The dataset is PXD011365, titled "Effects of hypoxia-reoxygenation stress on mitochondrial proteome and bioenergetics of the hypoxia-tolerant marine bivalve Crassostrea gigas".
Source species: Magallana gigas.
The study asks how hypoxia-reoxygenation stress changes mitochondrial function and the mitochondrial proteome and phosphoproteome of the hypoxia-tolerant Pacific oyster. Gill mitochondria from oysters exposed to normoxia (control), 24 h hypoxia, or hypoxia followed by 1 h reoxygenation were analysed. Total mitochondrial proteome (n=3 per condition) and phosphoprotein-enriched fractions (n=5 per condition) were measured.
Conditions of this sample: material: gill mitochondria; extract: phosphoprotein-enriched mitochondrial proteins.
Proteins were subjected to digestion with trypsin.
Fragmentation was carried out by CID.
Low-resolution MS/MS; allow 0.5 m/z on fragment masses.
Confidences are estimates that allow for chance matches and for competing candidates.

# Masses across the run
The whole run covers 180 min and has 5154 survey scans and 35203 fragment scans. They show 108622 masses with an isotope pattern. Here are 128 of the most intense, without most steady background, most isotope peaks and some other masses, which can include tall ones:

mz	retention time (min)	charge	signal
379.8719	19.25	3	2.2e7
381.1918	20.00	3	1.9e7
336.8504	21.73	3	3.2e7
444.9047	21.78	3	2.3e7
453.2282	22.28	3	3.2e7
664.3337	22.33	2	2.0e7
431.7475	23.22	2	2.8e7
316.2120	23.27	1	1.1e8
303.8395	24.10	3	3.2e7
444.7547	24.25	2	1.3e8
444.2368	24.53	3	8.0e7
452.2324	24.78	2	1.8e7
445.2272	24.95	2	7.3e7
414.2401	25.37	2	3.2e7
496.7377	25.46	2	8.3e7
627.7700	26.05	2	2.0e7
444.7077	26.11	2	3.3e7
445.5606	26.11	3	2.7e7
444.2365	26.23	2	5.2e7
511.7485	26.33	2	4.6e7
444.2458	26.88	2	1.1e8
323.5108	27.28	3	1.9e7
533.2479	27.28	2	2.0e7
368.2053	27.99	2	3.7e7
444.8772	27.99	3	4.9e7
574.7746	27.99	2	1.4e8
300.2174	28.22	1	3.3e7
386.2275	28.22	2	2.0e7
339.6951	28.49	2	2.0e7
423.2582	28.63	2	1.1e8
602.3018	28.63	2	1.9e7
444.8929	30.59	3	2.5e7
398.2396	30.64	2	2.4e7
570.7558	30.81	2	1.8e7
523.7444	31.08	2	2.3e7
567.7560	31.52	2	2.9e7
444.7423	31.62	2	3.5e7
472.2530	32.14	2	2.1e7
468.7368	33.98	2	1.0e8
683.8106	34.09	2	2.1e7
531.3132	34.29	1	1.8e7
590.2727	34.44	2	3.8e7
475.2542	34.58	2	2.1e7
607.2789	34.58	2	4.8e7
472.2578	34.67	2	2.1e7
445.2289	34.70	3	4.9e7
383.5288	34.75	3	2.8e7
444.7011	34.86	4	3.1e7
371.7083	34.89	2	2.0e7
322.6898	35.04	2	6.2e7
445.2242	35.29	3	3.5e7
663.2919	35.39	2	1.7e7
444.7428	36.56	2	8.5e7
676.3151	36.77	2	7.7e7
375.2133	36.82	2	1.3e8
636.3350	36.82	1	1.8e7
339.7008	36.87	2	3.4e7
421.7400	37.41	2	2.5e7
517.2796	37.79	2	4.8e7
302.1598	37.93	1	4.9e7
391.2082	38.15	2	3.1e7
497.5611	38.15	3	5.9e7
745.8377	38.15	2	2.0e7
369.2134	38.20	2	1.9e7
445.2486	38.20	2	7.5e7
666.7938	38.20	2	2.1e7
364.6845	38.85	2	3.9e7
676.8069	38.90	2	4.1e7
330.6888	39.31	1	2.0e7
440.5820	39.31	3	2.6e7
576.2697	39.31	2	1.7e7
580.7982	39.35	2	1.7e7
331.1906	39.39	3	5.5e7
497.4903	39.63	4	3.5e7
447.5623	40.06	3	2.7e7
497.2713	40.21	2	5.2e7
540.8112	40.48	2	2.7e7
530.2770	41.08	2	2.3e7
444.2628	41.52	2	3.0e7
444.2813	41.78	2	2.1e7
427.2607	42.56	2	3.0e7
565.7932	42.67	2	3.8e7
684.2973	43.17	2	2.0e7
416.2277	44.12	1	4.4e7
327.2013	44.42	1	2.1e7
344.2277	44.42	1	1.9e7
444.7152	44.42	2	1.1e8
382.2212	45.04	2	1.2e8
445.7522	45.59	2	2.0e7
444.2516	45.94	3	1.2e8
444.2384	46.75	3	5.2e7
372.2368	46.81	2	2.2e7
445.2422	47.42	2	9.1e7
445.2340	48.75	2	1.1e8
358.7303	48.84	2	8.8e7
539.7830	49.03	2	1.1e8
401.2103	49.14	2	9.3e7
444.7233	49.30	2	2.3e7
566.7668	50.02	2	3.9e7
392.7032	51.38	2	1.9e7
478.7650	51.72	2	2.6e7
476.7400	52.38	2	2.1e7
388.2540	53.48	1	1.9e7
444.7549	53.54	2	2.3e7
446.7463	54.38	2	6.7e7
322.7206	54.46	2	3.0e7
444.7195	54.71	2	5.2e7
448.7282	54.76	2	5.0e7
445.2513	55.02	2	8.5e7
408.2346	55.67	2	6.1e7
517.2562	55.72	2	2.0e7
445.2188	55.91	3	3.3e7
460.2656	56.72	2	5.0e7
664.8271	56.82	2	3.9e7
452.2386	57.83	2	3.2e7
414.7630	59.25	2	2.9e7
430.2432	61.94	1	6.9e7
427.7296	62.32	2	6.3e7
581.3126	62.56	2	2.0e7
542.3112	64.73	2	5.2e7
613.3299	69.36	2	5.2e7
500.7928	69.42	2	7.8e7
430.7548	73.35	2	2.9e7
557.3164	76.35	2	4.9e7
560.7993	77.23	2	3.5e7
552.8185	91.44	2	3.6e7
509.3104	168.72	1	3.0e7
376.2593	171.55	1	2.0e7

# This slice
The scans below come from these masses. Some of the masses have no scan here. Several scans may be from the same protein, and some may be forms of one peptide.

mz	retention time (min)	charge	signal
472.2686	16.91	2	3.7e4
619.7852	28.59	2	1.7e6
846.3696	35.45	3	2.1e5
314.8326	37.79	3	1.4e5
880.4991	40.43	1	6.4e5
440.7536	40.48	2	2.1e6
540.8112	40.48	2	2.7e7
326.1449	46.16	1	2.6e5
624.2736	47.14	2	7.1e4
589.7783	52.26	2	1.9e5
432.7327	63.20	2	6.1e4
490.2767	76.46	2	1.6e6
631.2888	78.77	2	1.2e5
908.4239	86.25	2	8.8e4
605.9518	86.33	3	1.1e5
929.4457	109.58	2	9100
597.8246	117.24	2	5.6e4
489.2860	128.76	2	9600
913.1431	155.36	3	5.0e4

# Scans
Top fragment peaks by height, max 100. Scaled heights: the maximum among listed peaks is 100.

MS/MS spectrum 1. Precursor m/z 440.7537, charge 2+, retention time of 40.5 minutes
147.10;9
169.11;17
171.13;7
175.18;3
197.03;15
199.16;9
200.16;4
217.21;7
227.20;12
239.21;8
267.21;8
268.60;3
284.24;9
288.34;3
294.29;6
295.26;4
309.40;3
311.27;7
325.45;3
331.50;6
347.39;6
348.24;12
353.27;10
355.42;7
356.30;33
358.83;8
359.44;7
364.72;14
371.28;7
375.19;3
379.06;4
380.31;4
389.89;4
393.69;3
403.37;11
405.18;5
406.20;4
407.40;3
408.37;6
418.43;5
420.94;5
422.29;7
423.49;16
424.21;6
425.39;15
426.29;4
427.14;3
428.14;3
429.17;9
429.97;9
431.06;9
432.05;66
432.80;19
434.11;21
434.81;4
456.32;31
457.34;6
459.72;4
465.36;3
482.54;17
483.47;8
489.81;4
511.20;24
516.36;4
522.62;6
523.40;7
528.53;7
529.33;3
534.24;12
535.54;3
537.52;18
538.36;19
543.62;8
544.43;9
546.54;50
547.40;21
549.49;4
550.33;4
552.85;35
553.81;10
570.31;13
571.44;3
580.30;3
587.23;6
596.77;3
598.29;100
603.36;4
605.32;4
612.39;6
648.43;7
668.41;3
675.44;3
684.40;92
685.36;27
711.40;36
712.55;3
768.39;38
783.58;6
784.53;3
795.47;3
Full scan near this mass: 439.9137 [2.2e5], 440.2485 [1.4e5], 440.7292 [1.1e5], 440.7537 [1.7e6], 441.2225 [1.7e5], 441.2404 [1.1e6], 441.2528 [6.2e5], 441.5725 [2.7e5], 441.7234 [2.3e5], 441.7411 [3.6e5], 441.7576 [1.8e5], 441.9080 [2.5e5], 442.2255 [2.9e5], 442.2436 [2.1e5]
Assigned peaks: y1+ +R at 175.18, y4+ +PAL at 456.32, y5+ +N at 570.31, y6+ +N at 684.40, b2+ +PV at 197.03, b3+ +N at 311.27, a2+ at 169.11, precursor-H2O++ at 432.05, y4+ isotope at 457.34, y5+ isotope at 571.44, y6+ isotope at 685.36
Call: PVNNPALR - 99%

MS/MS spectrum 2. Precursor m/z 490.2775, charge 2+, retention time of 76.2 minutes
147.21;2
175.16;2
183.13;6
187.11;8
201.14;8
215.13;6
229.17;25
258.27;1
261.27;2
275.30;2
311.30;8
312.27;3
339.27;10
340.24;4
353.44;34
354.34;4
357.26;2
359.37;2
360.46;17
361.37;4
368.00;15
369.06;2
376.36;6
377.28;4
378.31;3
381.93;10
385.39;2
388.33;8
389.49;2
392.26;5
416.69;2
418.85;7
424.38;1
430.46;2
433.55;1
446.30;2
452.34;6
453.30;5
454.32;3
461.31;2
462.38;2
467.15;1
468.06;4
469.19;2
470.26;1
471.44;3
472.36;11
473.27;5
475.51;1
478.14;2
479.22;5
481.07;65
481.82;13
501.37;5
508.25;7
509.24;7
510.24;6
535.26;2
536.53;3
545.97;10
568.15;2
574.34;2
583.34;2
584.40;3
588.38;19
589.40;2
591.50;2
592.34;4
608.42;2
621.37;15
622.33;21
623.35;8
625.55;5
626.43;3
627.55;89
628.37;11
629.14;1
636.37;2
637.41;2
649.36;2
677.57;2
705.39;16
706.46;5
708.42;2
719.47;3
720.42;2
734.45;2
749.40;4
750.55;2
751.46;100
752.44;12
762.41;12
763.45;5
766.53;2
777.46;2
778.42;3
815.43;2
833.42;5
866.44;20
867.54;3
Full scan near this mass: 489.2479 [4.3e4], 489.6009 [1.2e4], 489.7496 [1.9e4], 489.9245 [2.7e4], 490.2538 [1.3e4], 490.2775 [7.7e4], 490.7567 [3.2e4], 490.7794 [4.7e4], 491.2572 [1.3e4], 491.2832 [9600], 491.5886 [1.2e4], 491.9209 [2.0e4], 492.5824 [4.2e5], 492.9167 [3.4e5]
Assigned peaks: y2+ +QK at 275.30, y3+ +L at 388.33, y4+ +L at 501.37, y5+ +S at 588.38, y6+ +Y at 751.46, y7+ +D at 866.44, b2+ +ID at 229.17, b3+ +Y at 392.26, b4+ +S at 479.22, b5+ +L at 592.34, b6+ +L at 705.39, b7+ +Q at 833.42, b7-H2O+ at 815.43, a2+ at 201.14, precursor-H2O++ at 481.07, y3+ isotope at 389.49, y5+ isotope at 589.40, b6+ isotope at 706.46, y6+ isotope at 752.44, y7+ isotope at 867.54
Call: IDYSLLQK - 99%

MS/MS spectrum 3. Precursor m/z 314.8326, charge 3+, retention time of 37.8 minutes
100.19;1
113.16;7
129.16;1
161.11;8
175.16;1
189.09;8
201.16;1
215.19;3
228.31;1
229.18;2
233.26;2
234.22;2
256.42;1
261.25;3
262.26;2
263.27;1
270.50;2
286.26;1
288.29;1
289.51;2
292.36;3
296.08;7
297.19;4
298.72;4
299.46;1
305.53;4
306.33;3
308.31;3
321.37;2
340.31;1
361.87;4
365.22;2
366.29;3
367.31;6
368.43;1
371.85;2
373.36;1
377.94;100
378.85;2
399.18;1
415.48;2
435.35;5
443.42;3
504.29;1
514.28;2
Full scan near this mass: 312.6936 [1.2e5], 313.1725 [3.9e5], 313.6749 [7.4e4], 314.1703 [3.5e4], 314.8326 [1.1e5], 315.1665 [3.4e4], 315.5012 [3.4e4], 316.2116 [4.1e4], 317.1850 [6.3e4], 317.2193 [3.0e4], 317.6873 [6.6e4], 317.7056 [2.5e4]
Assigned peaks: y6++ at 377.94, y7++ +M at 443.42, b2+ +GM at 189.09, a2+ at 161.11
Call: GMLHLESR - 99%

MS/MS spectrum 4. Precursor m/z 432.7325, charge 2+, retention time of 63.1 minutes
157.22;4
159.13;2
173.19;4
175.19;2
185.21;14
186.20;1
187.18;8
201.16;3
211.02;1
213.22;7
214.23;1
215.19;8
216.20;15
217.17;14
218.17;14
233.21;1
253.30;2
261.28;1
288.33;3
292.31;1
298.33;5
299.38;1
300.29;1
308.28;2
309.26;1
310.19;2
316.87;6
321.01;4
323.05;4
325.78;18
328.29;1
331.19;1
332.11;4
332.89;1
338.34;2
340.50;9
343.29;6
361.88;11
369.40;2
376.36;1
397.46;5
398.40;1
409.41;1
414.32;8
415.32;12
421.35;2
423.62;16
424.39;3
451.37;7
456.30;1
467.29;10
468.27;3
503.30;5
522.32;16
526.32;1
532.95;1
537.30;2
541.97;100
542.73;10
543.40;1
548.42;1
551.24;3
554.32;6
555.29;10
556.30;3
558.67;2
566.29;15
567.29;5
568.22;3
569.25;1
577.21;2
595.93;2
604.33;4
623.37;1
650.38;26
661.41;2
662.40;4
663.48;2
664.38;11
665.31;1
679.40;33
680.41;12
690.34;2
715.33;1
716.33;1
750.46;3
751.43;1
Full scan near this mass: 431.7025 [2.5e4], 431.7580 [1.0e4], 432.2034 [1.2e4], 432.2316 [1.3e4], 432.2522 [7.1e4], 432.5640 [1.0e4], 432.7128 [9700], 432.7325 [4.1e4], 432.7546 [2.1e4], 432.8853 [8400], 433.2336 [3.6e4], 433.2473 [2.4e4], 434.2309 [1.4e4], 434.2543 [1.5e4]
Assigned peaks: y2+ +LR at 288.33, y3+ +Y at 451.37, y4+ +A at 522.32, y5+ +Q at 650.38, y5++ at 325.78, b2+ +DV at 215.19, b3+ +Q at 343.29, b4+ +A at 414.32, y1-H2O+ at 157.22, a2+ at 187.18, a6+ at 662.40, precursor-H2O++ at 423.62
Call: DVQAYLR - 90%

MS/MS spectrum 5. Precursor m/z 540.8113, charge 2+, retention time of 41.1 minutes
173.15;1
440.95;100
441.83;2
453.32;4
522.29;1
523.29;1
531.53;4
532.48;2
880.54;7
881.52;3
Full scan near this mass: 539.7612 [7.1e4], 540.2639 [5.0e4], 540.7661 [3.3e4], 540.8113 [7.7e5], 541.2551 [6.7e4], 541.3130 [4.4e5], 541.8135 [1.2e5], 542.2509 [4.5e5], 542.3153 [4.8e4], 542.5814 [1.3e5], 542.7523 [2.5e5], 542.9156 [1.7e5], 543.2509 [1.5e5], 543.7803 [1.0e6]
Assigned peaks: y8+ at 880.54, y8++ at 440.95, a2+ at 173.15, y8+ isotope at 881.52
Call: TVPVNNPALR - 60%

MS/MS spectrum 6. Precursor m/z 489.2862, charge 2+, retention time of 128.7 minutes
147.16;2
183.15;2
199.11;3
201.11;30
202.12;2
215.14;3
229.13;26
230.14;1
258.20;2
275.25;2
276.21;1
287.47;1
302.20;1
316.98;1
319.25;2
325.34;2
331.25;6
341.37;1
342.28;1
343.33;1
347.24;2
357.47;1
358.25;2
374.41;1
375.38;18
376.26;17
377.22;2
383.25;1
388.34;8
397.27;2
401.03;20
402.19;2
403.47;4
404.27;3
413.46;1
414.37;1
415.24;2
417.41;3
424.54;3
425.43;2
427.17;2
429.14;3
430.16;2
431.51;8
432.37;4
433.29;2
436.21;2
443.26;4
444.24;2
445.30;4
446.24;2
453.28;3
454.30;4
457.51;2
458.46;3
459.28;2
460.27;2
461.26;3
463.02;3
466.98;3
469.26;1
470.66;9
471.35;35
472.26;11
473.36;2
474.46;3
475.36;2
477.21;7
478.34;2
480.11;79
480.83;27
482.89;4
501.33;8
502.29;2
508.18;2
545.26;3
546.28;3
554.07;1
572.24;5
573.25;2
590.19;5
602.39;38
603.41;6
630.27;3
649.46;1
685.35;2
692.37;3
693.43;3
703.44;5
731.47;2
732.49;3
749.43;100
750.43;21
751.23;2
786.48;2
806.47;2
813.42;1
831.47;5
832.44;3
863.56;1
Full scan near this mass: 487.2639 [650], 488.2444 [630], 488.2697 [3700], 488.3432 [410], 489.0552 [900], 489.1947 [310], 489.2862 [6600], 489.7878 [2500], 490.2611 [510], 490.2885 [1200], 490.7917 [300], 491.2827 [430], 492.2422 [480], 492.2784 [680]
Assigned peaks: y2+ +QK at 275.25, y3+ +L at 388.34, y4+ +L at 501.33, y5+ +T at 602.39, y6+ +F at 749.43, y6++ at 375.38, b2+ +DL at 229.13, b4+ +FT at 477.21, b6+ +LL at 703.44, b7+ +Q at 831.47, y6-NH3+ at 732.49, b5-H2O+ at 572.24, a2+ at 201.11, precursor-H2O++ at 480.11, b4+ isotope at 478.34, y4+ isotope at 502.29, b5-H2O+ isotope at 573.25, y5+ isotope at 603.41, y6+ isotope at 750.43, b7+ isotope at 832.44
Call: DLFTLLQK - 99%

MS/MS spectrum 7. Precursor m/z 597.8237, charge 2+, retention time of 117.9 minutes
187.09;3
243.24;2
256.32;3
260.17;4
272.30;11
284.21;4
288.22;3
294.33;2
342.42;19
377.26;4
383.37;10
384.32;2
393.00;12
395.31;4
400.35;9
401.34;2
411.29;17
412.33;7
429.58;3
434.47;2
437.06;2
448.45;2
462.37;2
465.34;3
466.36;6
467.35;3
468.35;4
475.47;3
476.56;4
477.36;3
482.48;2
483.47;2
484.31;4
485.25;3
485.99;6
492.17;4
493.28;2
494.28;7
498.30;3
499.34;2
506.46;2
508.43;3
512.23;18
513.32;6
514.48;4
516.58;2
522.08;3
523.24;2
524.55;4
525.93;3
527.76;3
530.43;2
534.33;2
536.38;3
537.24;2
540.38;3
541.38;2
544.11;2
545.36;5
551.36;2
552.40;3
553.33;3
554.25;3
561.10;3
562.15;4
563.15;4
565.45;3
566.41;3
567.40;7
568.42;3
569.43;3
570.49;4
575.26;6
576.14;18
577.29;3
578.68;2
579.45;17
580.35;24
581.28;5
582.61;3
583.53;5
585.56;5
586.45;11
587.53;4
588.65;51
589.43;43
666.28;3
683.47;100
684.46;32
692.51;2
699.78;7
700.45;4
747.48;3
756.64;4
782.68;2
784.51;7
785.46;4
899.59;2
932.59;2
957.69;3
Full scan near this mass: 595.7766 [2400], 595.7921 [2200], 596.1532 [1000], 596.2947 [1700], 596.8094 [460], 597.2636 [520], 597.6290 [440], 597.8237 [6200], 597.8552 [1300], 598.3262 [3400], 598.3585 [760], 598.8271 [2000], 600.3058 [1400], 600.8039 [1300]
Assigned peaks: y2+ +PR at 272.30, y3+ +K at 400.35, y4+ +W at 586.45, y5+ +P at 683.47, y5++ at 342.42, y6+ +T at 784.51, y6++ at 393.00, b3+ +(-17.03)-QLW at 411.29, b4+ +T at 512.23, y4-NH3+ at 569.43, b4-H2O+ at 494.28, a3+ or y3-NH3+ at 383.37, precursor-H2O++ at 588.65, y3+ isotope at 401.34, b4+ isotope at 513.32, y4+ isotope at 587.53, y5+ isotope at 684.46, y6+ isotope at 785.46
Call: (-17.03)-QLWTPWKPR - 95%

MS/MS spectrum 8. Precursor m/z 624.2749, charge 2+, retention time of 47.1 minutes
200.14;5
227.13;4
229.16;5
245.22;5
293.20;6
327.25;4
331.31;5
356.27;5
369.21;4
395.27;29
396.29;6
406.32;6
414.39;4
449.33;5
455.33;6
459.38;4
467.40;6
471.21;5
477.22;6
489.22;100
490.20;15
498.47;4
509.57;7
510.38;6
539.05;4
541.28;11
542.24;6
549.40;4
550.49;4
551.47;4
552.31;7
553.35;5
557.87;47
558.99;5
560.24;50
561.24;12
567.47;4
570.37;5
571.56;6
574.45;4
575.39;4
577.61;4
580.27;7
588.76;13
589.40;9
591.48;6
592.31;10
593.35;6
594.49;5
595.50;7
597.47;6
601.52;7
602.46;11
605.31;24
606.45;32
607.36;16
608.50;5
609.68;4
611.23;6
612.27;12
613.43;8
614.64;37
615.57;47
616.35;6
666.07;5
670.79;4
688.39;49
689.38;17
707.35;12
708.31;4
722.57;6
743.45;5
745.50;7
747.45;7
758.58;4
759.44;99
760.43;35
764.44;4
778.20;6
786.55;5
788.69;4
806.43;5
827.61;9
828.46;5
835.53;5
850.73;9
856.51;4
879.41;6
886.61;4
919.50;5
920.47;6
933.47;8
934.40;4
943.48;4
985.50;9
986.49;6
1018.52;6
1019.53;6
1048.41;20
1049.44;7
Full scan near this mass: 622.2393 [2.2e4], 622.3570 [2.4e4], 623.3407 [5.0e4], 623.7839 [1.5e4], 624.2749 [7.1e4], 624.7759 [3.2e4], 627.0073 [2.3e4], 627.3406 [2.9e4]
Assigned peaks: y4+ at 489.22, y5+ +A at 560.24, y6+ +F at 707.35, y8+ +PQ(+0.98) at 933.47, y9+ +D at 1048.41, y10++ +K at 588.76, b2+ +AK at 200.14, b5+ +DPQ(+0.98) at 541.28, b6+ +F at 688.39, b7+ +A at 759.44, b8+ +P at 856.51, b9+ +E at 985.50, b10++ +E at 557.87, y4-H2O+ at 471.21, b4-NH3+ at 395.27, precursor-H2O++ at 615.57, b4-NH3+ isotope at 396.29, y4+ isotope at 490.20, y5+ isotope at 561.24, b6+ isotope at 689.38, y6+ isotope at 708.31, b7+ isotope at 760.43, y8+ isotope at 934.40, b9+ isotope at 986.49, y9+ isotope at 1049.44
Call: AKDPQ(+0.98)FAPEED - 95%

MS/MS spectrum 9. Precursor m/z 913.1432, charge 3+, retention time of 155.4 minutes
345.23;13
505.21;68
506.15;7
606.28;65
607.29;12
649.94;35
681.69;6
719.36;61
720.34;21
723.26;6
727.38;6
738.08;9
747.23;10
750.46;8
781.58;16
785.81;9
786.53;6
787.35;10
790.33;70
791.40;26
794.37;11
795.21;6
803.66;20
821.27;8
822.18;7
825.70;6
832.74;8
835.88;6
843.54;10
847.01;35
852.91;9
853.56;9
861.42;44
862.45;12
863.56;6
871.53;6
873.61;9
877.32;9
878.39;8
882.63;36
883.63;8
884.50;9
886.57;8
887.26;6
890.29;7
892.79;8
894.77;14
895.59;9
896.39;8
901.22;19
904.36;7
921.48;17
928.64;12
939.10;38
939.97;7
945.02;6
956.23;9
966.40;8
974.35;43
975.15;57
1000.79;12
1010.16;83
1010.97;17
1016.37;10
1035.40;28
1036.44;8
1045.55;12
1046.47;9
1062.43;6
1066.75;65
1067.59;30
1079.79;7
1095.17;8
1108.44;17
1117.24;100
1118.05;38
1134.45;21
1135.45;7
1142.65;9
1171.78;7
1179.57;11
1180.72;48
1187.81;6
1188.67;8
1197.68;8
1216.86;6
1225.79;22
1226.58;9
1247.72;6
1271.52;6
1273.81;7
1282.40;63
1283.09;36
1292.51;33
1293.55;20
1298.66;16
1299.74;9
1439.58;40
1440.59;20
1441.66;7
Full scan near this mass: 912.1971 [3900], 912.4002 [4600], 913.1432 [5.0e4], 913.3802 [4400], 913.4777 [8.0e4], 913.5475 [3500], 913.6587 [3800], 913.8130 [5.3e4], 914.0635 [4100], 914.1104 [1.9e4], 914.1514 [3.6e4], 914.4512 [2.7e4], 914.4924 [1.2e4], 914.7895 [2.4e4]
Assigned peaks: y3+ +GIR at 345.23, y4+ +C(+57.02) at 505.21, y5+ +T at 606.28, y6+ +I at 719.36, y7+ +A at 790.33, y8+ +A at 861.42, y10+ +AL at 1045.55, y13+ +PGV at 1298.66, y13++ at 649.94, y14++ +F at 723.26, y23++ at 1180.72, b10+ at 1016.37, b11+ +Y at 1179.57, b12+ +I at 1292.51, b13+ +F at 1439.58, b16++ +PGV at 847.01, b17++ +A at 882.63, b18++ +L at 939.10, b20++ +AA at 1010.16, b21++ +I at 1066.75, b22++ +T at 1117.24, b24++ +C(+57.02)G at 1225.79, b25++ +I at 1282.40, y18-H2O++ at 945.02, b17-H2O++ at 873.61, y9+ or b19++ at 974.35, y4+ isotope at 506.15, y5+ isotope at 607.29, y7+ isotope at 791.40, y8+ isotope at 862.45, y10+ isotope at 1046.47, b12+ isotope at 1293.55, y13+ isotope at 1299.74, b13+ isotope at 1440.59
Call: TLYPGQGNNAYIFPGVALAAITC(+57.02)GIR - 99%

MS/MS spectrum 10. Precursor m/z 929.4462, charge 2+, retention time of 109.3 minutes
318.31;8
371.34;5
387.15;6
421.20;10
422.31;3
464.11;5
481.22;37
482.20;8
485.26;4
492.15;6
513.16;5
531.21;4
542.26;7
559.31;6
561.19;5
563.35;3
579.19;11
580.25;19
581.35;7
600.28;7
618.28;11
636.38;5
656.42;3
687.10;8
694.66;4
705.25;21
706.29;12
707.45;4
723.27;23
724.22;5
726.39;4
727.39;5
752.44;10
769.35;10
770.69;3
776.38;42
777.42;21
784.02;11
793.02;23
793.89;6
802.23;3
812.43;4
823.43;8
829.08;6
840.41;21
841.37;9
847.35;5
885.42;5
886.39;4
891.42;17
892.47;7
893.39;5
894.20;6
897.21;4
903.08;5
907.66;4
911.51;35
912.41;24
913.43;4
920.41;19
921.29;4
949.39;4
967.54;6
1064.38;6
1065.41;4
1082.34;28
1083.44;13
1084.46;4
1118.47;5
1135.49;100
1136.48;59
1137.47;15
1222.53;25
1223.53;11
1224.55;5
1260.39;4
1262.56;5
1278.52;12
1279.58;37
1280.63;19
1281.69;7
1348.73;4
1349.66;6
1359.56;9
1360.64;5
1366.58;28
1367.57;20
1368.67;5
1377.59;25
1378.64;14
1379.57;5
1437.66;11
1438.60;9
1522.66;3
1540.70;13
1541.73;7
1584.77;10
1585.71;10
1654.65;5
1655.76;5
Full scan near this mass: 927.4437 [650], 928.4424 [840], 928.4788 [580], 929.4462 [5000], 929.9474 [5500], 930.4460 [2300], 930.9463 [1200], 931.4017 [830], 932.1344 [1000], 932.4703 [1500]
Assigned peaks: y3+ +NGK at 318.31, y4+ +Y at 481.22, y5+ +V at 580.25, y7+ +PV at 776.38, y8+ +D at 891.42, y10+ +PF at 1135.49, y11+ +S at 1222.53, y12+ +G at 1279.58, y13+ +S at 1366.58, y14+ +A at 1437.66, y15+ +F at 1584.77, y15++ at 793.02, b3+ +C(+71.04)VF at 421.20, b4+ +A at 492.15, b5+ +S at 579.19, b7+ +GS at 723.27, b10+ +PFD at 1082.34, b12+ +PV at 1278.52, b13+ +V at 1377.59, b14+ +Y at 1540.70, b15+ +N at 1654.65, y10-NH3+ at 1118.47, y12-NH3+ at 1262.56, y15-H2O++ at 784.02, b5-H2O+ at 561.19, b6-H2O+ at 618.28, b7-H2O+ at 705.25, b8-H2O+ at 802.23, b9-H2O+ at 949.39, b10-H2O+ at 1064.38, b13-H2O+ at 1359.56, b14-H2O+ at 1522.66, precursor-H2O++ at 920.41, b3+ isotope at 422.31, y4+ isotope at 482.20, y5+ isotope at 581.35, b7-H2O+ isotope at 706.29, b7+ isotope at 724.22, y7+ isotope at 777.42, y8+ isotope at 892.47, b10-H2O+ isotope at 1065.41, b10+ isotope at 1083.44, y10+ isotope at 1136.48, y11+ isotope at 1223.53, y12+ isotope at 1280.63, b13-H2O+ isotope at 1360.64, y13+ isotope at 1367.57, b13+ isotope at 1378.64, y14+ isotope at 1438.60, b14+ isotope at 1541.73, y15+ isotope at 1585.71, b15+ isotope at 1655.76
Call: C(+71.04)VFASGSPFDPVVYNGK - 75%

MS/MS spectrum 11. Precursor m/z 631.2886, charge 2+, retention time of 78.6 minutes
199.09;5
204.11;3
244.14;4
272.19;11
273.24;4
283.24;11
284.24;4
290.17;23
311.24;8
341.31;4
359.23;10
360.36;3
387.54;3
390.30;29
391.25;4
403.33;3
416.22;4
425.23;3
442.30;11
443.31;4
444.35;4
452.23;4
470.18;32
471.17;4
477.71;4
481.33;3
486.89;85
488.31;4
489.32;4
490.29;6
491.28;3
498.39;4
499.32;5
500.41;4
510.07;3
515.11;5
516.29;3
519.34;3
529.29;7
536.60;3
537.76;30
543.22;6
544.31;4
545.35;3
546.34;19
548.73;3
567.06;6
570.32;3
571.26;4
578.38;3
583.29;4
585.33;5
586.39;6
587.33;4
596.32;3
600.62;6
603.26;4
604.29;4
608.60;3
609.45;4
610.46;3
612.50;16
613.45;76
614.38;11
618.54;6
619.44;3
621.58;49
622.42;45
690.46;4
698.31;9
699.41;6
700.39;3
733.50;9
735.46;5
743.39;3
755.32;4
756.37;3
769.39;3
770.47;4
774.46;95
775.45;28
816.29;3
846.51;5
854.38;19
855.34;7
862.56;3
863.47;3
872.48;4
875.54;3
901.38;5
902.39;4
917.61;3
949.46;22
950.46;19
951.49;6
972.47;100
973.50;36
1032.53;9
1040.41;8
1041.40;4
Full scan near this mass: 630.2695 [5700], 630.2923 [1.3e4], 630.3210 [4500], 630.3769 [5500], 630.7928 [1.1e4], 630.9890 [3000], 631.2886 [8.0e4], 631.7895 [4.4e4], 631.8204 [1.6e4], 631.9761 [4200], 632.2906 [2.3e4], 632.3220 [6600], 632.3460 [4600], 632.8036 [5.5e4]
Assigned peaks: y2+ +GK at 204.11, y3+ +W at 390.30, y4+ +V at 489.32, y5+ +G at 546.34, y7+ +PM at 774.46, y8+ +T at 875.54, y9+ +P at 972.47, y9++ at 486.89, b2+ +EC(+57.02) at 290.17, b4+ +PT at 488.31, b5+ +P at 585.33, b8+ +MGV at 872.48, y5-NH3+ at 529.29, b2-H2O+ at 272.19, b4-H2O+ at 470.18, b6-H2O+ at 698.31, b7-H2O+ at 755.32, b8-H2O+ at 854.38, b9-H2O+ at 1040.41, a3+ at 359.23, y3+ isotope at 391.25, b4-H2O+ isotope at 471.17, y7+ isotope at 775.45, b8-H2O+ isotope at 855.34, y9+ isotope at 973.50, b9-H2O+ isotope at 1041.40
Call: EC(+57.02)PTPMGVWGK - 99%

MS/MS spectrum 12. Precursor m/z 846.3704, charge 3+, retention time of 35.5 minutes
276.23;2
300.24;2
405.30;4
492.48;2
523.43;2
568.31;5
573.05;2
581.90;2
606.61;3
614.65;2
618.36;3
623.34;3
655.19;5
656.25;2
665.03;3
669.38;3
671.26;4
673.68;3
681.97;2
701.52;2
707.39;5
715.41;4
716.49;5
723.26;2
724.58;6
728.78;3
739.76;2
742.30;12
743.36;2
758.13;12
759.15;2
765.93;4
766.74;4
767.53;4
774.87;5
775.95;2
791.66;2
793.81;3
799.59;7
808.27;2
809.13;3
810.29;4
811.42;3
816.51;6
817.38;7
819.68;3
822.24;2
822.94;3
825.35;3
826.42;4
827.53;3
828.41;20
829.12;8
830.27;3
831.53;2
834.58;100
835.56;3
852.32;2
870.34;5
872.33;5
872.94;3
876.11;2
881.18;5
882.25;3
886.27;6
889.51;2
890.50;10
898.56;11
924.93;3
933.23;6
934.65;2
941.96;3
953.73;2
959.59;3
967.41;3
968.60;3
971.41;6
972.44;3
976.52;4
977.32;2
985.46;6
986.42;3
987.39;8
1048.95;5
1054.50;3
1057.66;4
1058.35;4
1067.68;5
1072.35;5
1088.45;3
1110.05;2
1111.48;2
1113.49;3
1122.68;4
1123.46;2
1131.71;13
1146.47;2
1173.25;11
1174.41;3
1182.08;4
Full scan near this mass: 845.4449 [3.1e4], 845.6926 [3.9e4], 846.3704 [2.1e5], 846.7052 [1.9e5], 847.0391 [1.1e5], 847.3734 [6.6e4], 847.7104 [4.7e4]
Assigned peaks: none
Call: unassigned

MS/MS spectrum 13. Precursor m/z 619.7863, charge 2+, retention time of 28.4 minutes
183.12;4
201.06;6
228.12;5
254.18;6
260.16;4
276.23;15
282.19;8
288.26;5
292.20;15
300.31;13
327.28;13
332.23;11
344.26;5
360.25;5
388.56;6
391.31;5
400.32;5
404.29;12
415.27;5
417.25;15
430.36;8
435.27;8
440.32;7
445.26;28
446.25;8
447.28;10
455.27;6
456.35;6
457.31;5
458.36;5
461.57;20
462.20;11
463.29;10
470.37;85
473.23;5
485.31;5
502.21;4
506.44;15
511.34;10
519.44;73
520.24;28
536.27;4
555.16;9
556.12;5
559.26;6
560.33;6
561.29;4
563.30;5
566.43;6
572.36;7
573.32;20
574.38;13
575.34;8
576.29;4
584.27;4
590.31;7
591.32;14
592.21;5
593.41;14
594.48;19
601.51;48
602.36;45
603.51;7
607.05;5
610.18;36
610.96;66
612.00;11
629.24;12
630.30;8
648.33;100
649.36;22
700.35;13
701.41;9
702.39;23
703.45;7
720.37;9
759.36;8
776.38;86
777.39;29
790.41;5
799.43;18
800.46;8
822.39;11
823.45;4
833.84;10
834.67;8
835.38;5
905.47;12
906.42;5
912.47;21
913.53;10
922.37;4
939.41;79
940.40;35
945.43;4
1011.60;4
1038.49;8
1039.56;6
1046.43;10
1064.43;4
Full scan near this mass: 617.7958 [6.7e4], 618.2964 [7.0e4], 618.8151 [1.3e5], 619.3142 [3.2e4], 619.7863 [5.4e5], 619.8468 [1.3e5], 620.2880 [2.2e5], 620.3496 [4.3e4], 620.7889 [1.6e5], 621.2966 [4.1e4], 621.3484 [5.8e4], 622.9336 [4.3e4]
Assigned peaks: y2+ +TR at 276.23, y3+ +Q at 404.29, y4+ +D at 519.44, y5+ +E at 648.33, y6+ +Q at 776.38, y7+ +Y at 939.41, y7++ at 470.37, y8+ +V at 1038.49, b2+ +EA at 201.06, b3+ +V at 300.31, b4+ +Y at 463.29, b5+ +Q at 591.32, b6+ +E at 720.37, b7+ +D at 835.38, b9+ +QT at 1064.43, y4-NH3+ at 502.21, y6-NH3+ at 759.36, y7-NH3+ at 922.37, b2-H2O+ at 183.12, b3-H2O+ at 282.19, b4-H2O+ at 445.26, b5-H2O+ at 573.32, b6-H2O+ at 702.39, b8-H2O+ at 945.43, b9-H2O+ at 1046.43, a4+ at 435.27, a5+ at 563.30, precursor-H2O++ at 610.96, b4-H2O+ isotope at 446.25, b5+ isotope at 592.21, y5+ isotope at 649.36, y6+ isotope at 777.39, y7+ isotope at 940.40, y8+ isotope at 1039.56
Call: EAVYQEDQTR - 99%

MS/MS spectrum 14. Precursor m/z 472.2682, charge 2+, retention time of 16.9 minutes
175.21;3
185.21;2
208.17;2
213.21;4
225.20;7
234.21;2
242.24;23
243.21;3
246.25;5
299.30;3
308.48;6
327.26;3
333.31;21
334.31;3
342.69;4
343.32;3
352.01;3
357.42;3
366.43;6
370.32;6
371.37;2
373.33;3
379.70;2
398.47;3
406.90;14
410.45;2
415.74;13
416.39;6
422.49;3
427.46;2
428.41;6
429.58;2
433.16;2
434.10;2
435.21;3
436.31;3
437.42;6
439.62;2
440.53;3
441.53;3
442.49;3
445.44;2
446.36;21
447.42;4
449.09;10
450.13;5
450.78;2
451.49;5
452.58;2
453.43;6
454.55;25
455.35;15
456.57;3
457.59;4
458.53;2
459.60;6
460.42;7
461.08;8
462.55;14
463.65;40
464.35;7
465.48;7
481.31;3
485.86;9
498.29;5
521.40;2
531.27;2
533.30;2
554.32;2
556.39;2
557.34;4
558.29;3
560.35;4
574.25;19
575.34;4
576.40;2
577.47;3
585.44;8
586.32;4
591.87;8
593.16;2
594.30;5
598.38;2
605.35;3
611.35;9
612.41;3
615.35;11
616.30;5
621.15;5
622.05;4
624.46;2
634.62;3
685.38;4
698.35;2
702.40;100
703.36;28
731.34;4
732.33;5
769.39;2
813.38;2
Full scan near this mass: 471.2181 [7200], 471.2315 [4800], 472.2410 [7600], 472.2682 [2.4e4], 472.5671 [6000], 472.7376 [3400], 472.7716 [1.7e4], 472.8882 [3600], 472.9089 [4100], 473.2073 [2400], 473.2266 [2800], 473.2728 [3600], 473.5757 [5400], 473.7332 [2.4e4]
Assigned peaks: y1+ +R at 175.21, y2+ +A at 246.25, y3+ +S at 333.31, y4+ +I at 446.36, y5+ +Q at 574.25, y6+ +Q at 702.40, y7++ +Q at 415.74, b2+ +IQ at 242.24, b3+ +Q at 370.32, b4+ +Q at 498.29, b5+ +I at 611.35, b6+ +S at 698.35, b7+ +A at 769.39, y7-H2O++ at 406.90, b2-NH3+ at 225.20, b4-NH3+ at 481.31, precursor-H2O++ at 463.65, y4+ isotope at 447.42, y5+ isotope at 575.34, b5+ isotope at 612.41, y6+ isotope at 703.36
Call: IQQQISAR - 99%

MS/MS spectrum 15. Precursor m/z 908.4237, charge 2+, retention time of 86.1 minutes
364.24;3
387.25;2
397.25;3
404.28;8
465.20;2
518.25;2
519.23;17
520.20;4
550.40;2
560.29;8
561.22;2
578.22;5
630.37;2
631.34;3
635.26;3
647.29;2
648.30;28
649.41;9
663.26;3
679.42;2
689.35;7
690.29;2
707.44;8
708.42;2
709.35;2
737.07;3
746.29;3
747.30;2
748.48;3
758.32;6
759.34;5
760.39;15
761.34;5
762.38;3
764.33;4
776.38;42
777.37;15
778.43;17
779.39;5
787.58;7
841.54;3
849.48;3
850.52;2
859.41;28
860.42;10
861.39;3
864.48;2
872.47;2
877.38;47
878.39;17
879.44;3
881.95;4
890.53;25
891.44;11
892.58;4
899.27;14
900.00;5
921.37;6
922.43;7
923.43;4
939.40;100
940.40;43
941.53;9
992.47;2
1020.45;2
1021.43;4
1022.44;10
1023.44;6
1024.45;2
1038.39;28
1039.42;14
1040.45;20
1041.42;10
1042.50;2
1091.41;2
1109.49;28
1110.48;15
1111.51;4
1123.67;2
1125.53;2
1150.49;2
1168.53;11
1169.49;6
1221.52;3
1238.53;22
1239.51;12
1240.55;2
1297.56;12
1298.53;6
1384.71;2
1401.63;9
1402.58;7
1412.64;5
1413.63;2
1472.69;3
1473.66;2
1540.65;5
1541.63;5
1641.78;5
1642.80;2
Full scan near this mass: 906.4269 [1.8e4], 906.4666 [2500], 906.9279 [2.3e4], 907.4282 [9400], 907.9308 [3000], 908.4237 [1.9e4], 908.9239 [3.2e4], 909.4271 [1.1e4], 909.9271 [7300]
Against scan 13, the neutral mass is about 577.27 Da heavier. Recurring here: that scan's y3+, y4+, y5+, y6+, y7+ and y8+. Moved by the same mass: scan 13's b2+ to 778.43 (b7+ here), b3+ to 877.38 (b8+ here), b4+ to 1040.45 (b9+ here), b5+ to 1168.53 (b10+ here), b6+ to 1297.56 (b11+ here).
Assigned peaks: y3+ +QTR at 404.28, y4+ +D at 519.23, y5+ +E at 648.30, y6+ +Q at 776.38, y7+ +Y at 939.40, y8+ +V at 1038.39, y9+ +A at 1109.49, y10+ +E at 1238.53, y11+ +Y at 1401.63, y12+ +A at 1472.69, b5+ at 578.22, b6+ +E at 707.44, b7+ +A at 778.43, b8+ +V at 877.38, b9+ +Y at 1040.45, b10+ +Q at 1168.53, b11+ +E at 1297.56, b12+ +D at 1412.64, b13+ +Q at 1540.65, b14+ +T at 1641.78, y5-NH3+ at 631.34, y6-H2O+ at 758.32, y7-H2O+ at 921.37, y7-NH3+ at 922.43, y8-H2O+ at 1020.45, y8-NH3+ at 1021.43, y9-H2O+ at 1091.41, y10-NH3+ at 1221.52, b4-H2O+ at 397.25, b5-H2O+ at 560.29, b6-H2O+ at 689.35, b7-H2O+ at 760.39, b8-H2O+ at 859.41, b9-H2O+ at 1022.44, b10-H2O+ at 1150.49, precursor-H2O++ at 899.27, y4+ isotope at 520.20, b5-H2O+ isotope at 561.22, y5+ isotope at 649.41, b6+ isotope at 708.42, b7-H2O+ isotope at 761.34, y6+ isotope at 777.37, b7+ isotope at 779.39, b8-H2O+ isotope at 860.42, b8+ isotope at 878.39, y7-NH3+ isotope at 923.43, y7+ isotope at 940.40, b9-H2O+ isotope at 1023.44, y8+ isotope at 1039.42, b9+ isotope at 1041.42, y9+ isotope at 1110.48, b10+ isotope at 1169.49, y10+ isotope at 1239.51, b11+ isotope at 1298.53, y11+ isotope at 1402.58, b12+ isotope at 1413.63, y12+ isotope at 1473.66, b13+ isotope at 1541.63, b14+ isotope at 1642.80
Call: ELTAYEAVYQEDQTR - 99%

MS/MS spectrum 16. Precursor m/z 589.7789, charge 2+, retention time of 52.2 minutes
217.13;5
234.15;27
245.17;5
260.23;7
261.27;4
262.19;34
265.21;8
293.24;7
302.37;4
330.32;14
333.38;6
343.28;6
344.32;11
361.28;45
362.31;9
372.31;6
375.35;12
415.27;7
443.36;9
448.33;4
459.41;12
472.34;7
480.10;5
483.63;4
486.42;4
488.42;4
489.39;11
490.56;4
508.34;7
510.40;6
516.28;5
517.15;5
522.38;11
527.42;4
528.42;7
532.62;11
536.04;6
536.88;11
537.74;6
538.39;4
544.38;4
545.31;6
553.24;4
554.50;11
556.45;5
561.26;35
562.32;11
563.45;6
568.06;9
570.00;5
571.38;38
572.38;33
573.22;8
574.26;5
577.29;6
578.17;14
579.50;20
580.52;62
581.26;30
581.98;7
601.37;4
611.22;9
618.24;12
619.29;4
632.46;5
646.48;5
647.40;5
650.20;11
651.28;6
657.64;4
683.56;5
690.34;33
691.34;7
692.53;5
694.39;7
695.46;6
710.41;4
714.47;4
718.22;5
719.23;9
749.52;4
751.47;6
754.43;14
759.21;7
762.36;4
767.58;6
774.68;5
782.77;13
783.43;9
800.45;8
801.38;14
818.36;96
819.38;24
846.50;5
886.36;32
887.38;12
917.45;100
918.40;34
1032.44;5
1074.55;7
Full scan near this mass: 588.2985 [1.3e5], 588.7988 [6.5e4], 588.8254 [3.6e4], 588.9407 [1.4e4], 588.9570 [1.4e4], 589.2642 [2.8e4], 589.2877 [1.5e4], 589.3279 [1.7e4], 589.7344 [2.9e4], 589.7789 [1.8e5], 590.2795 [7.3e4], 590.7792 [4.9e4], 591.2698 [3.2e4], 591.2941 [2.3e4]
Assigned peaks: y5+ at 561.26, y6+ +E at 690.34, y7+ +Q at 818.36, y8+ +V at 917.45, y8++ at 459.41, b2+ +NF at 262.19, b3+ +V at 361.28, b4+ +Q at 489.39, b5+ +E at 618.24, b7+ +PM at 846.50, b9+ +GE at 1032.44, y7-H2O+ at 800.45, y7-NH3+ at 801.38, b2-NH3+ at 245.17, b3-H2O+ at 343.28, b5-NH3+ at 601.37, b8-NH3+ at 886.36, a2+ at 234.15, precursor-H2O++ at 580.52, b3+ isotope at 362.31, b4+ isotope at 490.56, y5+ isotope at 562.32, b5+ isotope at 619.29, y6+ isotope at 691.34, y7+ isotope at 819.38, b8-NH3+ isotope at 887.38, y8+ isotope at 918.40
Call: NFVQEPMGEK - 99%

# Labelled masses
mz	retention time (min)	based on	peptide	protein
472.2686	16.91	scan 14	IQQQISAR	Receptor protein-tyrosine kinase (A0A8W8I5B9)
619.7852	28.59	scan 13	EAVYQEDQTR	ATP synthase F(0) complex subunit e, mitochondrial (K1REP0)
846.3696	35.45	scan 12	not assigned	-
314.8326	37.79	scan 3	GMLHLESR	Receptor protein-tyrosine kinase (A0A8W8I5B9)
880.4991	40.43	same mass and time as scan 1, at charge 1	PVNNPALR	ATP synthase F(0) complex subunit e, mitochondrial (K1REP0)
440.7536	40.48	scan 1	PVNNPALR	ATP synthase F(0) complex subunit e, mitochondrial (K1REP0)
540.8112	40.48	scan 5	TVPVNNPALR (uncertain)	ATP synthase F(0) complex subunit e, mitochondrial (K1REP0), if the peptide is right
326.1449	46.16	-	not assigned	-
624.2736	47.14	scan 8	AKDPQ(+0.98)FAPEED	ATP synthase F(0) complex subunit e, mitochondrial (K1REP0)
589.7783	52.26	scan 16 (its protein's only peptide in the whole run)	NFVQEPMGEK	Barrier-to-autointegration factor-like protein (K1QRB2) (rests on one peptide)
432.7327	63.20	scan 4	DVQAYLR	Receptor protein-tyrosine kinase (A0A8W8I5B9)
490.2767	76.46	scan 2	IDYSLLQK	FUN14 domain-containing protein 1 (A0A8W8J2F1)
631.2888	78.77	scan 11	EC(+57.02)PTPMGVWGK	prostaglandin-endoperoxide synthase (A0A8W8KXE9)
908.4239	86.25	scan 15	ELTAYEAVYQEDQTR	ATP synthase F(0) complex subunit e, mitochondrial (K1REP0)
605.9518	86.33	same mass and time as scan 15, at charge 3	ELTAYEAVYQEDQTR	ATP synthase F(0) complex subunit e, mitochondrial (K1REP0)
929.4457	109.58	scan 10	C(+71.04)VFASGSPFDPVVYNGK (uncertain)	Malic enzyme (A0A8W8JA78), if the peptide is right
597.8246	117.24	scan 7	(-17.03)-QLWTPWKPR	Phospholipid scramblase (A0A8W8LBV4)
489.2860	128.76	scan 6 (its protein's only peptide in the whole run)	DLFTLLQK	Uncharacterized protein (K1RJW3) (rests on one peptide)
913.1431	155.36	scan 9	TLYPGQGNNAYIFPGVALAAITC(+57.02)GIR	Malic enzyme (A0A8W8JA78)

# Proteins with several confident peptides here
- Scans 1, 8, 13 and 15: 4 peptides of ATP synthase F(0) complex subunit e, mitochondrial (CGI_10028023, K1REP0, Magallana gigas). These scans cover residues 10-17, 37-51 and 91-101 of its 101 residues. Scan 5 may belong here too.
- Scans 3, 4 and 14: 3 peptides of Receptor protein-tyrosine kinase (A0A8W8I5B9, Magallana gigas). These scans cover residues 907-914, 1026-1033 and 1130-1136 of its 1195 residues.